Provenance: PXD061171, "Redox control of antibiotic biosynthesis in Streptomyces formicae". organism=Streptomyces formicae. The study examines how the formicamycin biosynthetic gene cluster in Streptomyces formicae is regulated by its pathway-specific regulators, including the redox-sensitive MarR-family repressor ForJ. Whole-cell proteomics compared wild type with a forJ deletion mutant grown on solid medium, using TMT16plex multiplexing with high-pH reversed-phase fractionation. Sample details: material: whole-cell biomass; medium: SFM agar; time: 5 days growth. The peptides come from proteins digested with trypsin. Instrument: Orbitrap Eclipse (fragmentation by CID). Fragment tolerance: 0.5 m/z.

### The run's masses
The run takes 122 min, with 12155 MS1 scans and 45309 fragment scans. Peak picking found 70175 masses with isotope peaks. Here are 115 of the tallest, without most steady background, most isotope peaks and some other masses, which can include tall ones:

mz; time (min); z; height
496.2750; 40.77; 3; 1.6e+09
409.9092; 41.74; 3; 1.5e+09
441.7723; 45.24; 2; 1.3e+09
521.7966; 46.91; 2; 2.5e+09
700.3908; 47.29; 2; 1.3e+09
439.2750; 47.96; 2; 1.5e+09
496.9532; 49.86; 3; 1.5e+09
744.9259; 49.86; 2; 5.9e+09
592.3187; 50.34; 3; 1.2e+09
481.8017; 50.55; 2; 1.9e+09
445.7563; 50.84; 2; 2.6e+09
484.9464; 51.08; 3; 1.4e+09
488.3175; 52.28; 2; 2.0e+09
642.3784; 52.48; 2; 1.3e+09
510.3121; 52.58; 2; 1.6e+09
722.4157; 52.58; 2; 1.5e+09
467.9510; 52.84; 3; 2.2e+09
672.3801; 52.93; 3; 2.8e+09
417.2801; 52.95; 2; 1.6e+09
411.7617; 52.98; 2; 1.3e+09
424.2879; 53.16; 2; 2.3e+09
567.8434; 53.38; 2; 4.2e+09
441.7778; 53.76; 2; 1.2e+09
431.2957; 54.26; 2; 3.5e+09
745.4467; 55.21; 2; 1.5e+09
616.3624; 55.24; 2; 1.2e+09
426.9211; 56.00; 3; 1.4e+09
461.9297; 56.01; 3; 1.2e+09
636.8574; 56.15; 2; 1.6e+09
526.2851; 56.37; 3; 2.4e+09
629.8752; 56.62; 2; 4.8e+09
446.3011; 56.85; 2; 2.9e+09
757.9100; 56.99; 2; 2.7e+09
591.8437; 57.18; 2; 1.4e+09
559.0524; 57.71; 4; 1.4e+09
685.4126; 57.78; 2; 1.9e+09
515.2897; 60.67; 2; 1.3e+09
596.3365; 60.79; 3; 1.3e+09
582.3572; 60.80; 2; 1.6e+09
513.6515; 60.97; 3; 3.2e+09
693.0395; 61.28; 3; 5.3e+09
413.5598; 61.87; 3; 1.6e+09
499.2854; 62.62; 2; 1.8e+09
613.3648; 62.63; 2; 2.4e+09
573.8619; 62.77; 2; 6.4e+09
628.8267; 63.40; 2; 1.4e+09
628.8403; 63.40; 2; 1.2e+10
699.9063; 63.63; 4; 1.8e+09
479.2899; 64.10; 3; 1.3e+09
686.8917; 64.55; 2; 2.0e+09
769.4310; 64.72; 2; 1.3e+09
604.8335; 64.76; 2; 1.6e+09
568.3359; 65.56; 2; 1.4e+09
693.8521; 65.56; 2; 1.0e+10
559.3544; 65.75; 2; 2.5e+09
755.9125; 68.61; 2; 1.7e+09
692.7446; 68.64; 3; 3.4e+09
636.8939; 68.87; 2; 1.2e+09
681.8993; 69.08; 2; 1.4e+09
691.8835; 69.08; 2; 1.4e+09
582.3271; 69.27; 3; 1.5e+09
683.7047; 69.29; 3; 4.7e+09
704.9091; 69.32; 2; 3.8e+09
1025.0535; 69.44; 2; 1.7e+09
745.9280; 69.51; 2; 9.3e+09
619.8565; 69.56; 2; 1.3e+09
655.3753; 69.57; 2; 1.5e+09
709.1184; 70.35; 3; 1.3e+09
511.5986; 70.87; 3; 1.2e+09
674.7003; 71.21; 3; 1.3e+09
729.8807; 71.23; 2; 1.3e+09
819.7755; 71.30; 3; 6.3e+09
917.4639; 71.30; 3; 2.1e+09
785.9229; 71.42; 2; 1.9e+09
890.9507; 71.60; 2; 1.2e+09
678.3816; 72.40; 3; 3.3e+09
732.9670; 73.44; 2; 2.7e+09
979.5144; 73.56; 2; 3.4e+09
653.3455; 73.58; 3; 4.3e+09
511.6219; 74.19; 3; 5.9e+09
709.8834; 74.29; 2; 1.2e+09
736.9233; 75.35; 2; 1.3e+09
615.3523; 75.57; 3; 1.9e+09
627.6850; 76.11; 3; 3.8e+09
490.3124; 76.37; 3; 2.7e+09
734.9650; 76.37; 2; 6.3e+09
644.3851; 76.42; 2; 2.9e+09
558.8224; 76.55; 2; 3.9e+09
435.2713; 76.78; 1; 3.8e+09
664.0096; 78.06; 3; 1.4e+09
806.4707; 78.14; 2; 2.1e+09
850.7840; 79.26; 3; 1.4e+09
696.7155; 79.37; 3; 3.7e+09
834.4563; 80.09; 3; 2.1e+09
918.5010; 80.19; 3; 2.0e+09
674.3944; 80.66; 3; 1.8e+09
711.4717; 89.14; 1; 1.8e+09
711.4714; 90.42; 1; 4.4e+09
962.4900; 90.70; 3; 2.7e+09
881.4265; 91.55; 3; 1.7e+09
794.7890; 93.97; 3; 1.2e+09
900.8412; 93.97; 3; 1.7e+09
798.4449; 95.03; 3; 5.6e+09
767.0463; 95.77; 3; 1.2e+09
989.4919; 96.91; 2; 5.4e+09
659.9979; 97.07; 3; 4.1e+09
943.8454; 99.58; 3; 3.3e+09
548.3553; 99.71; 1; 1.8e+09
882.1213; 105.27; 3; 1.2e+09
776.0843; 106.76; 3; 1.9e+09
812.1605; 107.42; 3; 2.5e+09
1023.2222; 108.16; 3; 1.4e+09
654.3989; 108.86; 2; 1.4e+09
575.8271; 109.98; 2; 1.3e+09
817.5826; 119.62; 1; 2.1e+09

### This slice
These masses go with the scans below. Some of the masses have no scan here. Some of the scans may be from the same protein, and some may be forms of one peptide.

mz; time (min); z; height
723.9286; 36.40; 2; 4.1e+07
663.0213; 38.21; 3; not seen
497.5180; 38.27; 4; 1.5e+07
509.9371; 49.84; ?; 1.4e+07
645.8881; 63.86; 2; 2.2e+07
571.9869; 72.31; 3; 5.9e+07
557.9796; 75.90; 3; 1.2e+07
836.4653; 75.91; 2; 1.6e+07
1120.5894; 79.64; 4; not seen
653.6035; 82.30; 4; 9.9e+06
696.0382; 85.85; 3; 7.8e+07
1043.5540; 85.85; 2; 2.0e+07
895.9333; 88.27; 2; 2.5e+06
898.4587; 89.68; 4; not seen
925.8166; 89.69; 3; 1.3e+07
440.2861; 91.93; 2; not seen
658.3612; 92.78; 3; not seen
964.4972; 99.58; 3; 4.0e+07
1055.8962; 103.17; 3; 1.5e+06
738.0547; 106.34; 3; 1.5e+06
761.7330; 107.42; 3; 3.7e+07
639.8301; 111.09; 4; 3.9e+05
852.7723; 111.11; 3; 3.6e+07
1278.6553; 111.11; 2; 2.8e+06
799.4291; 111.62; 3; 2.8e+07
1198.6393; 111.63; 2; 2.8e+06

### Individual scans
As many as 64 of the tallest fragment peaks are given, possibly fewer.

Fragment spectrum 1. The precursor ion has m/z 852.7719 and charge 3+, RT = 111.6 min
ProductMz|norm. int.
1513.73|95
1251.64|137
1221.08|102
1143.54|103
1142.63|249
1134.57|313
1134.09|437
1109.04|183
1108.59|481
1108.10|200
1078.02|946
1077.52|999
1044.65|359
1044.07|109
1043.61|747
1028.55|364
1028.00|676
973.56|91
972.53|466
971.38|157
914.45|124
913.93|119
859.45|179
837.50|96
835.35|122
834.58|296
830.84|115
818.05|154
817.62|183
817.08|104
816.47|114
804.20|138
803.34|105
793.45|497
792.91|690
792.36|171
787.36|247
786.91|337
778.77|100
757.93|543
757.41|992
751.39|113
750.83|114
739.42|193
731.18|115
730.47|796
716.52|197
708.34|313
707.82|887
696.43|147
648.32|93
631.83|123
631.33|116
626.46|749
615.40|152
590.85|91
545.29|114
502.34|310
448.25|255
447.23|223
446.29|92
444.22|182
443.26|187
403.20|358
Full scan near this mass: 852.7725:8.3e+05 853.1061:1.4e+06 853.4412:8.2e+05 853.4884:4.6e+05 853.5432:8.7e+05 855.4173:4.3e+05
Sequence: [+304.2071]-C[+57.0215]LALEC[+57.0215]EAYVAIEDIVIDR
P(correct): 0.90
Peak labels: y3 (403.20), b5++ (446.29), y4 (502.34), b7++ (590.85), y5 (615.40), b8++ (626.46), b3-H2O (631.33), b9++ (707.82), y6 (730.47), b10++ (757.41), b11++ (792.91), y7 (859.45), b13++ (914.45), b14++ (971.38), y8 (972.53), y8 iso1 (973.56), b15++ (1028.00), y9 (1043.61), b16++ (1077.52), b17++ (1134.09), y10 (1142.63), y10 iso1 (1143.54), b8 (1251.64), b10 (1513.73)

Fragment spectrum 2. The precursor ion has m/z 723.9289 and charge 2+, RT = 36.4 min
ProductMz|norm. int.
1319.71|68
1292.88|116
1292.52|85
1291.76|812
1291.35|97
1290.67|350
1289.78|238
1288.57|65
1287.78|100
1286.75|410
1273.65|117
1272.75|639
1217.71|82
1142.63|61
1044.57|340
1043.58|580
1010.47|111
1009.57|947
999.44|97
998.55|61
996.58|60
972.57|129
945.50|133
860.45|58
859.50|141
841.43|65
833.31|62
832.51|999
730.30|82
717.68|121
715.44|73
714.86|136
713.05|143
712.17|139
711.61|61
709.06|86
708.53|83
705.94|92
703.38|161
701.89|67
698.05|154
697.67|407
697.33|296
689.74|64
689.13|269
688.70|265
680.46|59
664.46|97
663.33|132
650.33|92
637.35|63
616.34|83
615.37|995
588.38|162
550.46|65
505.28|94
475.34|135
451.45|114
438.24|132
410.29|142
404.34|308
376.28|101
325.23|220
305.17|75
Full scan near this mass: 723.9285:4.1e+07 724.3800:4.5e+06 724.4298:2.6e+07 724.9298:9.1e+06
Relative to scan 1, the neutral mass is about 1109.45 Da lighter. Shared peaks include scan 1's y5, y6, y7, y8 and y9. Moved by the same mass: scan 1's b10 to 404.34 (b1 here).
Sequence: [+304.2071]-VAIEDIVIDR
P(correct): 0.99
Peak labels: a1 (376.28), b1 (404.34), b2 (475.34), b3 (588.38), y5 (615.37), y5 iso1 (616.34), precursor-H2O++ (714.86), y6 (730.30), b5 (832.51), b5 iso1 (833.31), y7-H2O (841.43), y7 (859.50), y7 iso1 (860.45), b6 (945.50), y8 (972.57), y9 (1043.58), b9 (1272.75), b9 iso1 (1273.65)

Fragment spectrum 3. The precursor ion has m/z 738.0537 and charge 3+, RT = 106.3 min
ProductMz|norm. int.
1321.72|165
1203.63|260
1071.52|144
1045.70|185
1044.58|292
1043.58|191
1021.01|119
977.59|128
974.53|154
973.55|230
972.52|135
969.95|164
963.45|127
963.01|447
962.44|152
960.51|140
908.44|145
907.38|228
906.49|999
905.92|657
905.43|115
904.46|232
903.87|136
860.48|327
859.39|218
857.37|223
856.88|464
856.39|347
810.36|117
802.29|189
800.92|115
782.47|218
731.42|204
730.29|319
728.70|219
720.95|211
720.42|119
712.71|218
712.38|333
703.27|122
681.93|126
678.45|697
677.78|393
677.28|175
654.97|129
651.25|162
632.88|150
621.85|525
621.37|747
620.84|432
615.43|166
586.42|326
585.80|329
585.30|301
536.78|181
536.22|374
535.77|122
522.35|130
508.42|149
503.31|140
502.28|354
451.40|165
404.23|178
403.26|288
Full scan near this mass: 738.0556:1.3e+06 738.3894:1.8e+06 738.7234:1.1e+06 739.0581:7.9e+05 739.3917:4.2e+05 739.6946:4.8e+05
Compared with scan 1, the neutral mass is about 344.15 Da lighter. The peaks in common include scan 1's y3, y4, y5, y6, y7, y8 and y9. Moved by the same mass, divided by the ion's charge: scan 1's b11++ to 620.84 (b8++ here), b15++ to 856.39 (b12++ here), b16++ to 905.92 (b13++ here), b17++ to 962.44 (b14++ here).
Sequence: [+304.2071]-LEC[+57.0215]EAYVAIEDIVIDR
P(correct): 0.90
Peak labels: y3 (403.26), y4 (502.28), y4 iso1 (503.31), y9++ (522.35), y5 (615.43), b8++ (620.84), b9++ (677.78), y6 (730.29), b12++ (856.39), y7 (859.39), b13++ (905.92), b14++ (962.44), y8 (972.52), y9 (1043.58)

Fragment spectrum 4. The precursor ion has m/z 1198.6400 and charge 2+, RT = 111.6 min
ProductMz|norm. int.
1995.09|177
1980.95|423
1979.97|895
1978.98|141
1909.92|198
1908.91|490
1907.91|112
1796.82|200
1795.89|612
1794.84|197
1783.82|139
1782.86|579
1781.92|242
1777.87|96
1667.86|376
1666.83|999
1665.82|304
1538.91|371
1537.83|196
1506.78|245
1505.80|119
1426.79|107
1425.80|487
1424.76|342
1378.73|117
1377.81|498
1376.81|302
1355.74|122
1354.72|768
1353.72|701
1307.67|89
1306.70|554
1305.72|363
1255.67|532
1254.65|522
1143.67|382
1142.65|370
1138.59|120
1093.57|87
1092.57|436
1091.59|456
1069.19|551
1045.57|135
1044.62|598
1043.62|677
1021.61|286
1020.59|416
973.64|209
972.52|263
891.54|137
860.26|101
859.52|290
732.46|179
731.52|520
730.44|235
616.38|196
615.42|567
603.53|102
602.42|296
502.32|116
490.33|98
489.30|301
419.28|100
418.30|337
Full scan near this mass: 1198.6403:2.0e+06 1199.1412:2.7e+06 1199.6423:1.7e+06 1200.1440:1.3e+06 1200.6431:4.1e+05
Relative to scan 1, the neutral mass is about 160.03 Da lighter. Recurring here: scan 1's y4, y5, y6, y7, y8, y9 and y10. Shifted by that mass: that scan's b8 to 1091.59 (b7 here), b10 to 1353.72 (b9 here).
Sequence: [+304.2071]-LALEC[+57.0215]EAYVAIEDIVIDR
P(correct): 0.99
Peak labels: b1 (418.30), b1 iso1 (419.28), b2 (489.30), b2 iso1 (490.33), y4 (502.32), b3 (602.42), b3 iso1 (603.53), y5 (615.42), y5 iso1 (616.38), y6 (730.44), b4 (731.52), b4 iso1 (732.46), y7 (859.52), b5 (891.54), y8 (972.52), y8 iso1 (973.64), b6 (1020.59), b6 iso1 (1021.61), y9 (1043.62), b7 (1091.59), y10 (1142.65), b8 (1254.65), y11 (1305.72), b9 (1353.72), y12 (1376.81), b10 (1424.76), y13 (1505.80), b11 (1537.83), y14 (1665.82), b12 (1666.83), b12 iso1 (1667.86), y15-NH3 (1777.87), b13 (1781.92), y15 (1794.84), y16 (1907.91), y17 (1978.98)

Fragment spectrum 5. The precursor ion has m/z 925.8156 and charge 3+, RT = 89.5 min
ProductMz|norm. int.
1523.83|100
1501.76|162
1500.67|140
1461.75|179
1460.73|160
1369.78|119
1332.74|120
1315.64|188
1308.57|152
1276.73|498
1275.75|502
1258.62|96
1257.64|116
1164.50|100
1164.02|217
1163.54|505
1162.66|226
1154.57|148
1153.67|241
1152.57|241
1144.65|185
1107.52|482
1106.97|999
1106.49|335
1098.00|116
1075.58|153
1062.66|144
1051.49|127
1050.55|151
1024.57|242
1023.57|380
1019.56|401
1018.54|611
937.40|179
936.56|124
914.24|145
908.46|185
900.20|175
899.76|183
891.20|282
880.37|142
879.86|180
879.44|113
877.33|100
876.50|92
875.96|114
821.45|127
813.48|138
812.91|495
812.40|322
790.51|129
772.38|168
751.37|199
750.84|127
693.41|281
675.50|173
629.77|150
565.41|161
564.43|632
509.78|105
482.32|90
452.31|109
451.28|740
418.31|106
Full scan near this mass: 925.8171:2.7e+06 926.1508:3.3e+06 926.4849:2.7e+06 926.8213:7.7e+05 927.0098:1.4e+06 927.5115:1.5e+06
Sequence: [+304.2071]-IAWDEVGSLGQYESDQELK[+304.2071]
P(correct): 0.99
Peak labels: b1 (418.31), y1 (451.28), y1 iso1 (452.31), y2 (564.43), y2 iso1 (565.41), b3 (675.50), y3 (693.41), y10++ (751.37), b4-H2O (772.38), b4 (790.51), b12++ (812.91), y4 (821.45), y13++ (879.44), y5 (936.56), b6 (1018.54), b6 iso1 (1019.56), y6 (1023.57), y6 iso1 (1024.57), b7 (1075.58), b17++ (1106.97), y7 (1152.57), b8 (1162.66), b18++ (1163.54), b9-H2O (1257.64), b9-H2O iso1 (1258.62), b9 (1275.75), b9 iso1 (1276.73), y8 (1315.64), b10 (1332.74), b11 (1460.73), b11 iso1 (1461.75), y10 (1500.67), y10 iso1 (1501.76)

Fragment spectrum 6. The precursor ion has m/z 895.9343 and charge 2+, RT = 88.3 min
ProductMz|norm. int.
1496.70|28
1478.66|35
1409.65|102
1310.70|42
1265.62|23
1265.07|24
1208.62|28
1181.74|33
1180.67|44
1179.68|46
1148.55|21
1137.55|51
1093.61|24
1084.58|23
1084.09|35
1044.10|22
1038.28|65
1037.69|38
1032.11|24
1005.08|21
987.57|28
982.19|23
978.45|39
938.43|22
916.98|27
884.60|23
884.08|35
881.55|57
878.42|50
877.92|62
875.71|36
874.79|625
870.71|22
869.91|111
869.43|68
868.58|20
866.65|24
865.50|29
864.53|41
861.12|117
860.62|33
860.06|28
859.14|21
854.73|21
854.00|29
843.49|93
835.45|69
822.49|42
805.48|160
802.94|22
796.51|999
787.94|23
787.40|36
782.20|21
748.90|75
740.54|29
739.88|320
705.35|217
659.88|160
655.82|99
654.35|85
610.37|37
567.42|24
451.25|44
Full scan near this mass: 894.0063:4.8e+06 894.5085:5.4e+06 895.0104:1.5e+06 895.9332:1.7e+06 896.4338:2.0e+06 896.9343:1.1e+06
Sequence: [+304.2071]-DFSPLNDGC[+57.0215]VSIY
P(correct): 0.90
Peak labels: b2 (567.42), b3 (654.35), b5 (864.53), b5 iso1 (865.50), b6 (978.45), b7 (1093.61), y10 (1137.55), b9 (1310.70), b10 (1409.65), b11-H2O (1478.66), b11 (1496.70)

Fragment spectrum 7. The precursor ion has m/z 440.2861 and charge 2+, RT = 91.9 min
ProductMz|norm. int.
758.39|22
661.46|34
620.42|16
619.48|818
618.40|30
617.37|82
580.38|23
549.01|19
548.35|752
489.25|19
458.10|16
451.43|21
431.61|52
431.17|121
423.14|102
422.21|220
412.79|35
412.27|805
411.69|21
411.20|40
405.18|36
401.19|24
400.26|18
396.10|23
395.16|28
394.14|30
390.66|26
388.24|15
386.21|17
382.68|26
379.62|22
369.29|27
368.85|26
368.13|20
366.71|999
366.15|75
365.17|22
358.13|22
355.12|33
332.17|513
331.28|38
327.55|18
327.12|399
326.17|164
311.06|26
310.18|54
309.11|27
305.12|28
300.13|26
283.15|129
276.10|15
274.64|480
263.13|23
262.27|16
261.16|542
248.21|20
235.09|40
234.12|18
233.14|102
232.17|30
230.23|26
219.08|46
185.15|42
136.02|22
Sequence: unknown

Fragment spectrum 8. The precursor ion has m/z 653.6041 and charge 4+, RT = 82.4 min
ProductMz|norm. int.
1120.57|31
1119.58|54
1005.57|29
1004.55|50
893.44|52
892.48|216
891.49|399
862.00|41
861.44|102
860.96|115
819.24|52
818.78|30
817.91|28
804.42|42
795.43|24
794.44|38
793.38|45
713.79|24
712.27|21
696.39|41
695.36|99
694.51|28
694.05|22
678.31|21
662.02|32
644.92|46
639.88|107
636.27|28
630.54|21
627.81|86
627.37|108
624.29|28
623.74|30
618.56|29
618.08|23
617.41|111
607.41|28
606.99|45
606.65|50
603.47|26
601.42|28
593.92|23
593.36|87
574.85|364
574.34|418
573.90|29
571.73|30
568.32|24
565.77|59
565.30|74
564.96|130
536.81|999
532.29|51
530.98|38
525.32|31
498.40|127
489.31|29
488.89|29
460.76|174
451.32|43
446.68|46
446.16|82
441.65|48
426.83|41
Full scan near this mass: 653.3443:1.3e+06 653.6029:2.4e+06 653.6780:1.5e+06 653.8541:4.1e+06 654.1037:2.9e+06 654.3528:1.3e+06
Sequence: [+304.2071]-K[+304.2071]DFADHGLDLPVYWGNR
P(correct): 0.99
Peak labels: y7++ (446.16), b8+++ (498.40), y4 (532.29), b9+++ (536.81), b10+++ (574.34), b5++ (593.36), b12+++ (639.88), y5-NH3 (678.31), y5 (695.36), y5 iso1 (696.39), b9++ (804.42), b10++ (860.96), y7 (891.49), y7 iso1 (892.48), y8 (1004.55), y8 iso1 (1005.57), y9 (1119.58), y9 iso1 (1120.57)

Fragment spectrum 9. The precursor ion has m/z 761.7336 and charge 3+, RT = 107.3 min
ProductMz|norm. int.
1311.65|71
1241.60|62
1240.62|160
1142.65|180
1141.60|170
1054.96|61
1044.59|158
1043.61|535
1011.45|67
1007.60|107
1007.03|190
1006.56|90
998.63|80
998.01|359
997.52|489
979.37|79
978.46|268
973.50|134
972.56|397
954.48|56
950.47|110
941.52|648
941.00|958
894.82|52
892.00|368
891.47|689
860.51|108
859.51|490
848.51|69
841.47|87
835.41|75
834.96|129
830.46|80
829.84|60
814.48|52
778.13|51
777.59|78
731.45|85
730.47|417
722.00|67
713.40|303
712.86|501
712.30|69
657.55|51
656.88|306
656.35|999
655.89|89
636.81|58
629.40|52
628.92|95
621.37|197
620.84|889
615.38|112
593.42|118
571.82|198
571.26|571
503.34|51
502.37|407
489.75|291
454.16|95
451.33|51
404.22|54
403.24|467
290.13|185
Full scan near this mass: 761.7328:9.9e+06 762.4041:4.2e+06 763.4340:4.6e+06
Compared with scan 3, the neutral mass is about 71.04 Da heavier. The peaks in common include scan 3's y3, y4, y5, y6, y7, y8 and y9. Shifted by that mass, divided by the ion's charge: that scan's b8++ to 656.35 (b9++ here), b9++ to 712.86 (b10++ here), b12++ to 891.47 (b13++ here), b13++ to 941.00 (b14++ here), b14++ to 997.52 (b15++ here).
Sequence: [+304.2071]-ALEC[+57.0215]EAYVAIEDIVIDR
P(correct): 0.99
Peak labels: y2 (290.13), y3 (403.24), y3 iso1 (404.22), b6++ (489.75), y4 (502.37), y4 iso1 (503.34), y10++ (571.82), y5 (615.38), b8++ (620.84), b9++ (656.35), b10++ (712.86), y6 (730.47), y6 iso1 (731.45), b11++ (777.59), b12++ (834.96), y7-H2O (841.47), y7 (859.51), y7 iso1 (860.51), b13++ (891.47), b14++ (941.00), a6 (950.47), y8 (972.56), y8 iso1 (973.50), b6 (978.46), b6 iso1 (979.37), b15++ (997.52), y9 (1043.61), y9 iso1 (1044.59), b7 (1141.60), y10 (1142.65), b8 (1240.62), b8 iso1 (1241.60), b9 (1311.65)

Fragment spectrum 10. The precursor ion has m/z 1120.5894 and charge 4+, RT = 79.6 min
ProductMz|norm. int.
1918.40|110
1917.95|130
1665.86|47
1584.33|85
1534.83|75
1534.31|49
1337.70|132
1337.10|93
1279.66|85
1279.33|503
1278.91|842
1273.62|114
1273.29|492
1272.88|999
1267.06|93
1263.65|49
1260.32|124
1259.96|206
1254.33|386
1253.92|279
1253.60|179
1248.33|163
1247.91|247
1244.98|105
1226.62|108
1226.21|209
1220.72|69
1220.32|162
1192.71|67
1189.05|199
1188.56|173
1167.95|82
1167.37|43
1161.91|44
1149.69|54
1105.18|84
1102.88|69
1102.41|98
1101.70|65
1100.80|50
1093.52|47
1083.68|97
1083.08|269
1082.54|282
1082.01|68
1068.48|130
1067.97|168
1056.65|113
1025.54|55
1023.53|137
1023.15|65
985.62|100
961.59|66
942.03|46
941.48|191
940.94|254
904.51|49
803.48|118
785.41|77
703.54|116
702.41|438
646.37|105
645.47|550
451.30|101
Sequence: [+304.2071]-HDIDVRPGTDTGAGALPADPDPEAPALIVYTSGTTGPPK[+304.2071] with an M+1 precursor
P(correct): 0.90
Peak labels: y1 (451.30), y3 (645.47), y3 iso1 (646.37), y4 (702.41), y4 iso1 (703.54), y5 (803.48), y6 (904.51), b16++ (940.94), y7 (961.59), b27+++ (985.62), b6-NH3 or b28+++ (1023.53), b19++ (1082.54), y19-H2O++ (1100.80), y9 (1149.69), b21++ (1189.05), b34+++ or y35-H2O+++ (1226.21), b35+++ (1259.96), b36-H2O+++ (1272.88), b36+++ (1278.91), b24++ (1337.10), b28++ (1534.31), b36++ (1917.95)

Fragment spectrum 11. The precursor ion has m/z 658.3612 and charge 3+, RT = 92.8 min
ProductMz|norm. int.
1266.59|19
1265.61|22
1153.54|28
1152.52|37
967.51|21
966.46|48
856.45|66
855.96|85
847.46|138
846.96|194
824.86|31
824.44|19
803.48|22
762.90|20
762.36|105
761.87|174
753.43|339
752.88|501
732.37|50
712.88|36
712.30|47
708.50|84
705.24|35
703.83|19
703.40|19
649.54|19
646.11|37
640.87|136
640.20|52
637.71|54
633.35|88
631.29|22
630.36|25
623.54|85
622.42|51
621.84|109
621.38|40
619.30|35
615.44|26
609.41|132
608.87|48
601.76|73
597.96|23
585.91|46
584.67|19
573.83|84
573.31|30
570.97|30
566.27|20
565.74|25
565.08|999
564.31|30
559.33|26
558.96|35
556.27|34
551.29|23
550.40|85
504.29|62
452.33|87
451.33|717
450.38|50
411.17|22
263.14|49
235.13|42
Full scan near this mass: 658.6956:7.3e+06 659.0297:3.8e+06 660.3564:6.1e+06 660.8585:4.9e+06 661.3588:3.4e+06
Sequence: VYPGTDVAYWIGTVK[+304.2071]
P(correct): 0.99
Peak labels: a2 (235.13), b2 (263.14), y1 (451.33), y1 iso1 (452.33), y6++ (504.29), y2 (550.40), y2 iso1 (551.29), y7++ (585.91), y8++ (621.84), b6 or b11++ (633.35), y4 (708.50), b13++ (712.30), b7 (732.37), b14-H2O++ (752.88), b14++ (761.87), y13-H2O++ (846.96), y13++ (855.96), b9 (966.46), b9 iso1 (967.51), b10 (1152.52), b10 iso1 (1153.54), b11 (1265.61), b11 iso1 (1266.59)

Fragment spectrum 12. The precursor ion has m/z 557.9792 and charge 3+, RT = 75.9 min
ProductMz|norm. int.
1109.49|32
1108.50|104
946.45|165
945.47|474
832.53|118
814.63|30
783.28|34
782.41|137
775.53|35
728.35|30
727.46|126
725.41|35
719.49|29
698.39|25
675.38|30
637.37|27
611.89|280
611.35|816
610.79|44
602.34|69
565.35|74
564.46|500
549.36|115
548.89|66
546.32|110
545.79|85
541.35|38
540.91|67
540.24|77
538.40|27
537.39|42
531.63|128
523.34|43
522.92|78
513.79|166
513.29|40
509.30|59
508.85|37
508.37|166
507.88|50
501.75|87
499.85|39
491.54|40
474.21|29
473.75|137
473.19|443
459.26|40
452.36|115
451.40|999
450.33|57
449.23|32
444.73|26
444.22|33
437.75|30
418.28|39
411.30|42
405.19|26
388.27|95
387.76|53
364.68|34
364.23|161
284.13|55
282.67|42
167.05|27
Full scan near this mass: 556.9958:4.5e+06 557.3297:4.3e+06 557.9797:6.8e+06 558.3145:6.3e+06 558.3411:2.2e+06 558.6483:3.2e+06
Sequence: [+304.2071]-FDGTGYYLK[+304.2071]
P(correct): 0.99
Peak labels: y2++ (282.67), y3++ (364.23), y1 (451.40), b6++ (473.19), b7-H2O++ (545.79), b2-H2O (549.36), y2 (564.46), y2 iso1 (565.35), y8++ (610.79), b4 (725.41), y3 (727.46), y3 iso1 (728.35), b5 (782.41), b5 iso1 (783.28), b6 (945.47), b6 iso1 (946.45), b7 (1108.50), b7 iso1 (1109.49)

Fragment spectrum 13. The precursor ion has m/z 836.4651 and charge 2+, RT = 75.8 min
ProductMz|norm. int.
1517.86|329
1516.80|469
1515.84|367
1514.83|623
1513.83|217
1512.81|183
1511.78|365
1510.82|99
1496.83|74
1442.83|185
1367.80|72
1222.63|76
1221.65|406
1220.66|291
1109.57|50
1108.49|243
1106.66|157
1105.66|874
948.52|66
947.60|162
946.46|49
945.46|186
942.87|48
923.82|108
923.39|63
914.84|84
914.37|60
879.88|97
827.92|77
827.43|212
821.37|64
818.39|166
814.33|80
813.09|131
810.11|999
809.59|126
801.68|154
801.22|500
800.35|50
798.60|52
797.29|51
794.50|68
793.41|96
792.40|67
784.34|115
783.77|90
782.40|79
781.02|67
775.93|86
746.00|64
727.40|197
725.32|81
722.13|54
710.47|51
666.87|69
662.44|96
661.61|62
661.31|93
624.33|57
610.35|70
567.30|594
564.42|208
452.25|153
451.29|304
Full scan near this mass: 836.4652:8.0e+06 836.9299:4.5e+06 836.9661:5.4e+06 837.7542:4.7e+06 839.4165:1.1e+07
The same neutral mass as scan 12, in a different charge state and at about the same time. Recurring here: scan 12's b4, b5, b6, b7, y1, y2 and y3.
Sequence: [+304.2071]-FDGTGYYLK[+304.2071]
P(correct): 0.99
Peak labels: y1 (451.29), b1 (452.25), y2 (564.42), b2 (567.30), b3 (624.33), y3-NH3 (710.47), b4 (725.32), y3 (727.40), b5 (782.40), precursor-H2O++ (827.43), b6 (945.46), b6 iso1 (946.46), y5 (947.60), y5 iso1 (948.52), y7 (1105.66), y7 iso1 (1106.66), b7 (1108.49), b7 iso1 (1109.57), y8 (1220.66), b8 (1221.65), b8 iso1 (1222.63)

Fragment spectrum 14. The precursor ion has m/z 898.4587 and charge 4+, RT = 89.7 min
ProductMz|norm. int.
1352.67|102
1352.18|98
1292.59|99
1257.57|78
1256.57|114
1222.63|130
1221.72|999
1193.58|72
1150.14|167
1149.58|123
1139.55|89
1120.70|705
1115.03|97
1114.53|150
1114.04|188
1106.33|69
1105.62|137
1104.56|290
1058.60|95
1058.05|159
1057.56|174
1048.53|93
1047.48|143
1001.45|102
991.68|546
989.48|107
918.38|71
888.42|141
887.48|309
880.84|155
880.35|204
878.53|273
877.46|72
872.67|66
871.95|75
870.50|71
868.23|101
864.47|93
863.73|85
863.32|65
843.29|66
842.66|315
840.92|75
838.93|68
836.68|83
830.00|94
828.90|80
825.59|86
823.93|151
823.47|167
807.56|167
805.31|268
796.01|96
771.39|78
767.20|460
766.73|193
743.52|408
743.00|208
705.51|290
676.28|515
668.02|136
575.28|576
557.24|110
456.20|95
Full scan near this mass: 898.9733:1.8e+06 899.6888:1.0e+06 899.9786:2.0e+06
Sequence: [+304.2071]-MDK[+304.2071]ETISQWSEGLIASTGC[+57.0215]PSGELQTR with an M+1 precursor
P(correct): 0.99
Peak labels: b8++ (771.39), y16++ (823.93), b9++ (864.47), y8-NH3 (870.50), y8 (887.48), y9 (1047.48), y9 iso1 (1048.53), b13++ (1057.56), y10 (1104.56), y10 iso1 (1105.62), b14++ (1114.04), b15++ (1149.58), b16++ (1193.58), y12 (1292.59), b19++ (1352.67)

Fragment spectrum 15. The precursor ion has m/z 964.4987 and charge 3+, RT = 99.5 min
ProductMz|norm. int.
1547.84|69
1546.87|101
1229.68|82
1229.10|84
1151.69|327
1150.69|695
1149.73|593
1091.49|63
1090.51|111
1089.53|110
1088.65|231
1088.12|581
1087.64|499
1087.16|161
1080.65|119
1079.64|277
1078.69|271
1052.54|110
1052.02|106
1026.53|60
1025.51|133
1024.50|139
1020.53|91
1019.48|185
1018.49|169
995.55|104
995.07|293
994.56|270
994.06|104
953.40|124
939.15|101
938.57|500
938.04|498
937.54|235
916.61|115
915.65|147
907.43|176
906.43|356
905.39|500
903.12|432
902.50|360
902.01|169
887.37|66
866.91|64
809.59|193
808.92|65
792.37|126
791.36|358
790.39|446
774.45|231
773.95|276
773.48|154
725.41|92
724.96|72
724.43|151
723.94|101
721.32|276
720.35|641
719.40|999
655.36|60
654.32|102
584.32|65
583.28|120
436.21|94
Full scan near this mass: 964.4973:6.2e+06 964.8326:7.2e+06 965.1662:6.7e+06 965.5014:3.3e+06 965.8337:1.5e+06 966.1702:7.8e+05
Sequence: [+304.2071]-LLIGDVYAPEAVADAALDAPDATC[+57.0215]R
P(correct): 0.90
Peak labels: y3 (436.21), y6 (719.40), b12++ (773.48), y7 (790.39), b13++ (808.92), b14++ (866.91), y8-H2O (887.37), b15++ (902.01), y8 (905.39), y8 iso1 (906.43), b6 (915.65), b16++ (937.54), b17++ (994.56), y9 (1018.49), b18++ (1052.02), b7 (1078.69), b19++ or y21-H2O++ (1087.16), y10 (1089.53), b8 (1149.73)

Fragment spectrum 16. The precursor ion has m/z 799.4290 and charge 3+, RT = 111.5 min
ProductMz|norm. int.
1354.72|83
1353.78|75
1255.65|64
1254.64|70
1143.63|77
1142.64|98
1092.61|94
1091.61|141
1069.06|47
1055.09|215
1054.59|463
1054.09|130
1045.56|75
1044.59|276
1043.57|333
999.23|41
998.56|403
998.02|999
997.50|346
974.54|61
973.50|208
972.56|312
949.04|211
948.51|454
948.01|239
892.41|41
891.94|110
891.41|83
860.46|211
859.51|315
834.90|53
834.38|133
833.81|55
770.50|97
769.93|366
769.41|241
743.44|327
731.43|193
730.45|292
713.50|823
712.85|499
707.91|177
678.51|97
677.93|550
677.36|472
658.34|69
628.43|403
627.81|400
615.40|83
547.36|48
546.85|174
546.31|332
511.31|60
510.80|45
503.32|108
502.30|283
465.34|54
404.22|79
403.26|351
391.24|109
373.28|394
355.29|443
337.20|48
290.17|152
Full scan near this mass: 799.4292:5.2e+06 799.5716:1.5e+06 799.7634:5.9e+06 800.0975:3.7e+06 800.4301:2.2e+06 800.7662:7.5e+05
Same neutral mass as scan 4, in a different charge state and at about the same time. The peaks in common include that scan's b9, y4, y5, y6, y7, y8, y9 and y10.
Sequence: [+304.2071]-LALEC[+57.0215]EAYVAIEDIVIDR
P(correct): 0.99
Peak labels: y2 (290.17), y3 (403.26), y3 iso1 (404.22), y4 (502.30), y4 iso1 (503.32), b6++ (510.80), y5 (615.40), b9++ (677.36), b10++ (712.85), y6 (730.45), b11++ (769.41), b12++ (834.38), y7 (859.51), y7 iso1 (860.46), b13++ (891.94), b14++ (948.01), y8 (972.56), y8 iso1 (973.50), b15++ (998.02), y9 (1043.57), y9 iso1 (1044.59), b16++ (1054.09), b7 (1091.61), b7 iso1 (1092.61), y10 (1142.64), y10 iso1 (1143.63), b8 (1254.64), b8 iso1 (1255.65), b9 (1353.78)

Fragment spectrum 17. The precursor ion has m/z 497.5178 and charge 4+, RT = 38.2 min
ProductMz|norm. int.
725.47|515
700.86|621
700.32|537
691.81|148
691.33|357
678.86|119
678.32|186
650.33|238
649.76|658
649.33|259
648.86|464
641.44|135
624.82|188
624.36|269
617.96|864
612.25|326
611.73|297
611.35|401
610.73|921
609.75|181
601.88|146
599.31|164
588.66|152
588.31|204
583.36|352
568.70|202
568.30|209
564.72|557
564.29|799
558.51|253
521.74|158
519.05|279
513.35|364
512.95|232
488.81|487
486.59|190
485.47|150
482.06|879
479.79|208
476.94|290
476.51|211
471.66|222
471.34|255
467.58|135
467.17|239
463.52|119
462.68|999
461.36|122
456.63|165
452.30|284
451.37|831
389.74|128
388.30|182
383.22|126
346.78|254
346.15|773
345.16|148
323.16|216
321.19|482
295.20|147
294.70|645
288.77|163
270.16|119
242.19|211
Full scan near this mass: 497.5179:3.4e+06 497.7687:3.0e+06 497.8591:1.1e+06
Sequence: [+304.2071]-RDDVSGSGGYTHK[+304.2071]
P(correct): 0.99
Peak labels: b2++ (288.77), y1 (451.37), y1 iso1 (452.30), b1 (461.36), b9++ (568.30), y2 (588.31), y9++ (599.31), y10++ (648.86), b10++ (649.76), b3 (691.33), b11++ (700.32)

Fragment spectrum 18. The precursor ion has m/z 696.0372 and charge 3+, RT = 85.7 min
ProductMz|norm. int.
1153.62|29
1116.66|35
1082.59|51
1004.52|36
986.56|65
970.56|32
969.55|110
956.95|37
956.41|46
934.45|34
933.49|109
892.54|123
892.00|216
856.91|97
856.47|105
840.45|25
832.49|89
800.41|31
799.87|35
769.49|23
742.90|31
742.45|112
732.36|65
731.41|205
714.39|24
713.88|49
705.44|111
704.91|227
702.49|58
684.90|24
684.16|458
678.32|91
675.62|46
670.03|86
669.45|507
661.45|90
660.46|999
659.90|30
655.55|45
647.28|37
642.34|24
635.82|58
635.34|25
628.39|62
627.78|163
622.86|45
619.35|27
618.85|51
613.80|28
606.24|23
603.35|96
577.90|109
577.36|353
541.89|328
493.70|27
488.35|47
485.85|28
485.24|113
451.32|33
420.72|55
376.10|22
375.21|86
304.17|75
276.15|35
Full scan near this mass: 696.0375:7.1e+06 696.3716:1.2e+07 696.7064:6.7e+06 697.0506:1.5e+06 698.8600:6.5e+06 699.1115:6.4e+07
Sequence: [+304.2071]-SLTYAELATTAGDLAER
P(correct): 0.99
Peak labels: y2 (304.17), y3 (375.21), y3 iso1 (376.10), b6++ (485.24), y4 (488.35), b7++ (541.89), b8++ (577.36), y5 (603.35), b9-H2O++ (618.85), b9++ (627.78), y6-H2O (642.34), y6 (660.46), y6 iso1 (661.45), b10-H2O++ (669.45), b10++ (678.32), b11-H2O++ (704.91), b11++ (713.88), y7 (731.41), y7 iso1 (732.36), b12++ (742.45), b4 (769.49), y8 (832.49), b5 (840.45), b14++ (856.47), b15++ (892.00), y9 (933.49), y9 iso1 (934.45), b6 (969.55), b6 iso1 (970.56), y10-H2O (986.56), y10 (1004.52), b7 (1082.59), b8 (1153.62)

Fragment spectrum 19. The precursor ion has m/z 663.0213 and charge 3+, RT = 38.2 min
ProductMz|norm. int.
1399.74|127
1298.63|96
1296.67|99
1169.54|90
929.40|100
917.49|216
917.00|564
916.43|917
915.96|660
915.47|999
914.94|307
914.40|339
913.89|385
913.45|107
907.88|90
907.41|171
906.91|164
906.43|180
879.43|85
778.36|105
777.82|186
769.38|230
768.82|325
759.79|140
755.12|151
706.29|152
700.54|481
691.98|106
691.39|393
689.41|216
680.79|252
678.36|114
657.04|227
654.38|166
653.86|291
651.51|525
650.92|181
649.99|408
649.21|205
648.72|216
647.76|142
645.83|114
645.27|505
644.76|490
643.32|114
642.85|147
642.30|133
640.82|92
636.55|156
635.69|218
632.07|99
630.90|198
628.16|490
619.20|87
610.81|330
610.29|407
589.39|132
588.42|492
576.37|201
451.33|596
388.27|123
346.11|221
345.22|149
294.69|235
Same neutral mass as scan 17, at another charge and at about the same time. The peaks in common include that scan's b3, b10++, b11++, y1, y2 and y10++.
Sequence: [+304.2071]-RDDVSGSGGYTHK[+304.2071]
P(correct): 0.90
Peak labels: y2++ (294.69), y3++ (345.22), y1 (451.33), b2 (576.37), y2 (588.42), y2 iso1 (589.39), y10++ (648.72), b10++ (649.99), precursor-H2O+++ (657.04), y3 (689.41), b3 (691.39), b11++ (700.54), y11++ (706.29), y12-H2O++ (755.12), b12++ (768.82), y10 (1296.67), b10 (1298.63), b11 (1399.74)

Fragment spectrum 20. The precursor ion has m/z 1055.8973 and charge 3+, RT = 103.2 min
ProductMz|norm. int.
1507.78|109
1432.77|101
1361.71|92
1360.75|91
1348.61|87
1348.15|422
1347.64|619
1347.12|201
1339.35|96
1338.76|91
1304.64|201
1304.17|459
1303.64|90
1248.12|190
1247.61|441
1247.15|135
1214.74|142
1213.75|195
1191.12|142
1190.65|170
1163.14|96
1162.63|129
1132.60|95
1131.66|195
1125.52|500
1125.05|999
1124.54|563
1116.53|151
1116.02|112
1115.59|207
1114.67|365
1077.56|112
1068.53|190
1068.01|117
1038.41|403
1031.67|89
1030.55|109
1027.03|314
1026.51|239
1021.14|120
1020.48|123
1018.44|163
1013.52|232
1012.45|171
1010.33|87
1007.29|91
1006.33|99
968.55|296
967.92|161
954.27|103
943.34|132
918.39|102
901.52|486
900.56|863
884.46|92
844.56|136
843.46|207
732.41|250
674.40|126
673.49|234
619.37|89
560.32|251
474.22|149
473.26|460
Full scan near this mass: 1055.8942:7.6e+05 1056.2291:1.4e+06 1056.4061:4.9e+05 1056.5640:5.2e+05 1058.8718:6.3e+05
Sequence: [+304.2071]-ADAGIGQLTGGDFSDGSVVTIGGIISGLQR
P(correct): 0.99
Peak labels: y4 (473.26), y4 iso1 (474.22), y5 (560.32), b4 (619.37), y6 (673.49), y6 iso1 (674.40), b5 (732.41), y8 (843.46), y8 iso1 (844.56), y9 (900.56), y9 iso1 (901.52), y10 or b8-NH3 (1013.52), b19++ (1026.51), b8 (1030.55), b8 iso1 (1031.67), y11 (1114.67), y11 iso1 (1115.59), b21-H2O++ (1124.54), y23++ (1125.05), b9 (1131.66), b9 iso1 (1132.60), b23++ (1190.65), y12 (1213.75), y12 iso1 (1214.74), b24++ (1247.61), b25++ (1304.17), b26++ (1347.64), b12 (1360.75), b12 iso1 (1361.71), b13 (1507.78)

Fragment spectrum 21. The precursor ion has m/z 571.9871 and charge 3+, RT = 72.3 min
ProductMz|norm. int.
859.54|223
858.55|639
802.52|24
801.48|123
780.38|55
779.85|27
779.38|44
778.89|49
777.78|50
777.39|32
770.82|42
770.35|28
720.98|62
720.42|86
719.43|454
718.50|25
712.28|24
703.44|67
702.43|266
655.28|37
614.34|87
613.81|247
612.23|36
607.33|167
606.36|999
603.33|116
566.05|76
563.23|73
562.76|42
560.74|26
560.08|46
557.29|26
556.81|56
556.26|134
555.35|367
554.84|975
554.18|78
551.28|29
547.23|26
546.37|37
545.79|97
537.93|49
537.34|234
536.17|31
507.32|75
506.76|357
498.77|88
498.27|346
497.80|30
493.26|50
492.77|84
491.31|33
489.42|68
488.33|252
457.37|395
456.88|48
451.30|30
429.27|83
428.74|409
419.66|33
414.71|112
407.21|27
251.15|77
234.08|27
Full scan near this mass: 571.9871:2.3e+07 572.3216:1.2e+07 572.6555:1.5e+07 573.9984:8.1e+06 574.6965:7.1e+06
Sequence: [+304.2071]-GEDLHGVVDTLVR
P(correct): 0.99
Peak labels: b5++ (428.74), b6++ (457.37), y4 (488.33), y4 iso1 (489.42), b2 (491.31), y9++ (498.27), b7++ (506.76), y10-H2O++ (545.79), y10++ (554.84), y5 (603.33), b3 (606.36), b3 iso1 (607.33), b9++ (613.81), y6 (702.43), y6 iso1 (703.44), b4 (719.43), b4 iso1 (720.42), b11++ (720.98), y7 (801.48), y7 iso1 (802.52), y8 (858.55), y8 iso1 (859.54)

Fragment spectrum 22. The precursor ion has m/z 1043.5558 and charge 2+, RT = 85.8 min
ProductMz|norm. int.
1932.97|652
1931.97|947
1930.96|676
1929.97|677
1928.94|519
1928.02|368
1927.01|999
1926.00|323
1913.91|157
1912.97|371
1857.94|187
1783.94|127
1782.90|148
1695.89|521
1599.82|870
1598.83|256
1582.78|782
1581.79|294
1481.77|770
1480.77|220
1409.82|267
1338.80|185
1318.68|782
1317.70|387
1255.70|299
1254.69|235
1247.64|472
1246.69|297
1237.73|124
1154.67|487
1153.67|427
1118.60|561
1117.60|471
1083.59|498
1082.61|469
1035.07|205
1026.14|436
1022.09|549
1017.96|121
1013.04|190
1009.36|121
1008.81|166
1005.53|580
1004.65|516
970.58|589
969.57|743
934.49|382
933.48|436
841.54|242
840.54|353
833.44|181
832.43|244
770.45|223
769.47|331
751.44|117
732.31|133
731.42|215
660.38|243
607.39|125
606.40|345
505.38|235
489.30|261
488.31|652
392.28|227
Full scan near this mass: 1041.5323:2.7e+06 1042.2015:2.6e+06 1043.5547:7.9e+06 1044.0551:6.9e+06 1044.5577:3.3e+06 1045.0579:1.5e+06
The same neutral mass as scan 18, at another charge and at about the same time. Recurring here: scan 18's b7, b8, y4, y6, y7, y8, y9 and y10.
Sequence: [+304.2071]-SLTYAELATTAGDLAER
P(correct): 0.99
Peak labels: b1 (392.28), y4 (488.31), y4 iso1 (489.30), b2 (505.38), b3 (606.40), b3 iso1 (607.39), y6 (660.38), y7 (731.42), y7 iso1 (732.31), b4-H2O (751.44), b4 (769.47), y8 (832.43), b5 (840.54), b5 iso1 (841.54), y9 (933.48), b6 (969.57), b6 iso1 (970.58), y10 (1004.65), b7 (1082.61), y11 (1117.60), b8 (1153.67), b9-NH3 (1237.73), y12 (1246.69), b9 (1254.69), y13 (1317.70), b11-NH3 (1409.82), y14 (1480.77), y15 (1581.79), b13 (1598.83), b15 (1782.90), b15 iso1 (1783.94)

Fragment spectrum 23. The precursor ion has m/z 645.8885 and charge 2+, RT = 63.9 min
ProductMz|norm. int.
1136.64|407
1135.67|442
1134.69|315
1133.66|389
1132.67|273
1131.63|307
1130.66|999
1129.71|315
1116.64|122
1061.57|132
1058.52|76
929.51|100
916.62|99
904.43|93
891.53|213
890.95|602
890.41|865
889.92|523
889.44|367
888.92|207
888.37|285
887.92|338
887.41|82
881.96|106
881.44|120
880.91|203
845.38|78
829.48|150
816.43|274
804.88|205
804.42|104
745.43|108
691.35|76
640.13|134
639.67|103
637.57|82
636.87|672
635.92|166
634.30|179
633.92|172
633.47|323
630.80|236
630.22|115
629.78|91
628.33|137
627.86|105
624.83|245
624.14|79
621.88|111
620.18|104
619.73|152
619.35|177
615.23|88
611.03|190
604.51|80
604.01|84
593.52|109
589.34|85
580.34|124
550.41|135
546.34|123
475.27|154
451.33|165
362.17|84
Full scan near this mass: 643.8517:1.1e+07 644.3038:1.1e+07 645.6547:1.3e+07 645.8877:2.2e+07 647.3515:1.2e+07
Sequence: [+304.2071]-GLASPVSLSR
P(correct): 0.90
Peak labels: b1 (362.17), b2 (475.27), b3 (546.34), b4-H2O (615.23), b4 (633.47), precursor-H2O++ (636.87), y7 (745.43), y8 (816.43), b6 (829.48), b7 (916.62), y9 (929.51), b9 (1116.64)

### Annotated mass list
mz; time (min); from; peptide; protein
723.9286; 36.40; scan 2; [+304.2071]-VAIEDIVIDR; Uncharacterized protein (A0A291QIL1)
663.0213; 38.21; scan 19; [+304.2071]-RDDVSGSGGYTHK[+304.2071]; DNA polymerase III subunit alpha (A0A291Q5I5)
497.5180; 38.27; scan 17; [+304.2071]-RDDVSGSGGYTHK[+304.2071]; DNA polymerase III subunit alpha (A0A291Q5I5)
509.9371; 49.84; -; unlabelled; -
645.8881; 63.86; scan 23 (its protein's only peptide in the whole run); [+304.2071]-GLASPVSLSR; CAIB/BAIF family protein (A0A291Q1H5) (rests on one peptide)
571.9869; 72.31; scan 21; [+304.2071]-GEDLHGVVDTLVR; cysS
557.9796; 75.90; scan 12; [+304.2071]-FDGTGYYLK[+304.2071]; DNA polymerase III subunit alpha (A0A291Q5I5)
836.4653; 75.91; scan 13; [+304.2071]-FDGTGYYLK[+304.2071]; DNA polymerase III subunit alpha (A0A291Q5I5)
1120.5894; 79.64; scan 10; [+304.2071]-HDIDVRPGTDTGAGALPADPDPEAPALIVYTSGTTGPPK[+304.2071] with an M+1 precursor; Putative fatty acid synthase (A0A291Q7X1)
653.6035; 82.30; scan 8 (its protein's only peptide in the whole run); [+304.2071]-K[+304.2071]DFADHGLDLPVYWGNR; cpfC (rests on one peptide)
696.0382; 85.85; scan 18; [+304.2071]-SLTYAELATTAGDLAER; Putative fatty acid synthase (A0A291Q7X1)
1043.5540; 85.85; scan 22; [+304.2071]-SLTYAELATTAGDLAER; Putative fatty acid synthase (A0A291Q7X1)
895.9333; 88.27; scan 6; [+304.2071]-DFSPLNDGC[+57.0215]VSIY; cysS
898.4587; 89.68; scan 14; [+304.2071]-MDK[+304.2071]ETISQWSEGLIASTGC[+57.0215]PSGELQTR with an M+1 precursor; DNA polymerase III subunit alpha (A0A291Q5I5)
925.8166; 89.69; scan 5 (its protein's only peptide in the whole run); [+304.2071]-IAWDEVGSLGQYESDQELK[+304.2071]; Putative endonuclease (A0A291QBY8) (rests on one peptide)
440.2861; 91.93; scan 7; unlabelled; -
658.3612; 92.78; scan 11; VYPGTDVAYWIGTVK[+304.2071]; Uncharacterized protein (A0A291QIL1)
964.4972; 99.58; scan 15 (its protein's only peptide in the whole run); [+304.2071]-LLIGDVYAPEAVADAALDAPDATC[+57.0215]R; Beta-ketoacyl synthase N-terminal domain-containing protein (A0A291QDK1) (rests on one peptide)
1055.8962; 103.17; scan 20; [+304.2071]-ADAGIGQLTGGDFSDGSVVTIGGIISGLQR; DNA polymerase III subunit alpha (A0A291Q5I5)
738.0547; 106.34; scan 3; [+304.2071]-LEC[+57.0215]EAYVAIEDIVIDR; Uncharacterized protein (A0A291QIL1)
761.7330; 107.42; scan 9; [+304.2071]-ALEC[+57.0215]EAYVAIEDIVIDR; Uncharacterized protein (A0A291QIL1)
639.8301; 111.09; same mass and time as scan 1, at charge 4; [+304.2071]-C[+57.0215]LALEC[+57.0215]EAYVAIEDIVIDR; Uncharacterized protein (A0A291QIL1)
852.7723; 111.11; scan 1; [+304.2071]-C[+57.0215]LALEC[+57.0215]EAYVAIEDIVIDR; Uncharacterized protein (A0A291QIL1)
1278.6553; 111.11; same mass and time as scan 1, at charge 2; [+304.2071]-C[+57.0215]LALEC[+57.0215]EAYVAIEDIVIDR; Uncharacterized protein (A0A291QIL1)
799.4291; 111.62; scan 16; [+304.2071]-LALEC[+57.0215]EAYVAIEDIVIDR; Uncharacterized protein (A0A291QIL1)
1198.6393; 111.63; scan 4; [+304.2071]-LALEC[+57.0215]EAYVAIEDIVIDR; Uncharacterized protein (A0A291QIL1)

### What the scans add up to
- Scans 1, 2, 3, 4, 9, 11 and 16: 6 peptides of Uncharacterized protein (KY5_6404c, A0A291QIL1). These scans cover residues 69-87 and 96-110 of its 142 residues.
- Scans 6 and 21: 2 peptides of Cysteine--tRNA ligase (cysS, A0A291QB06). These scans cover residues 22-34 and 416-428 of its 474 residues.
- Scans 10, 18 and 22: 2 peptides of Putative fatty acid synthase (KY5_2506, A0A291Q7X1). These scans cover residues 22-38 and 111-149 of its 483 residues.
- Scans 12, 13, 14, 17, 19 and 20: 4 peptides of DNA polymerase III subunit alpha (KY5_2042c, A0A291Q5I5). These scans cover residues 92-104, 136-162, 254-262 and 1003-1032 of its 1180 residues.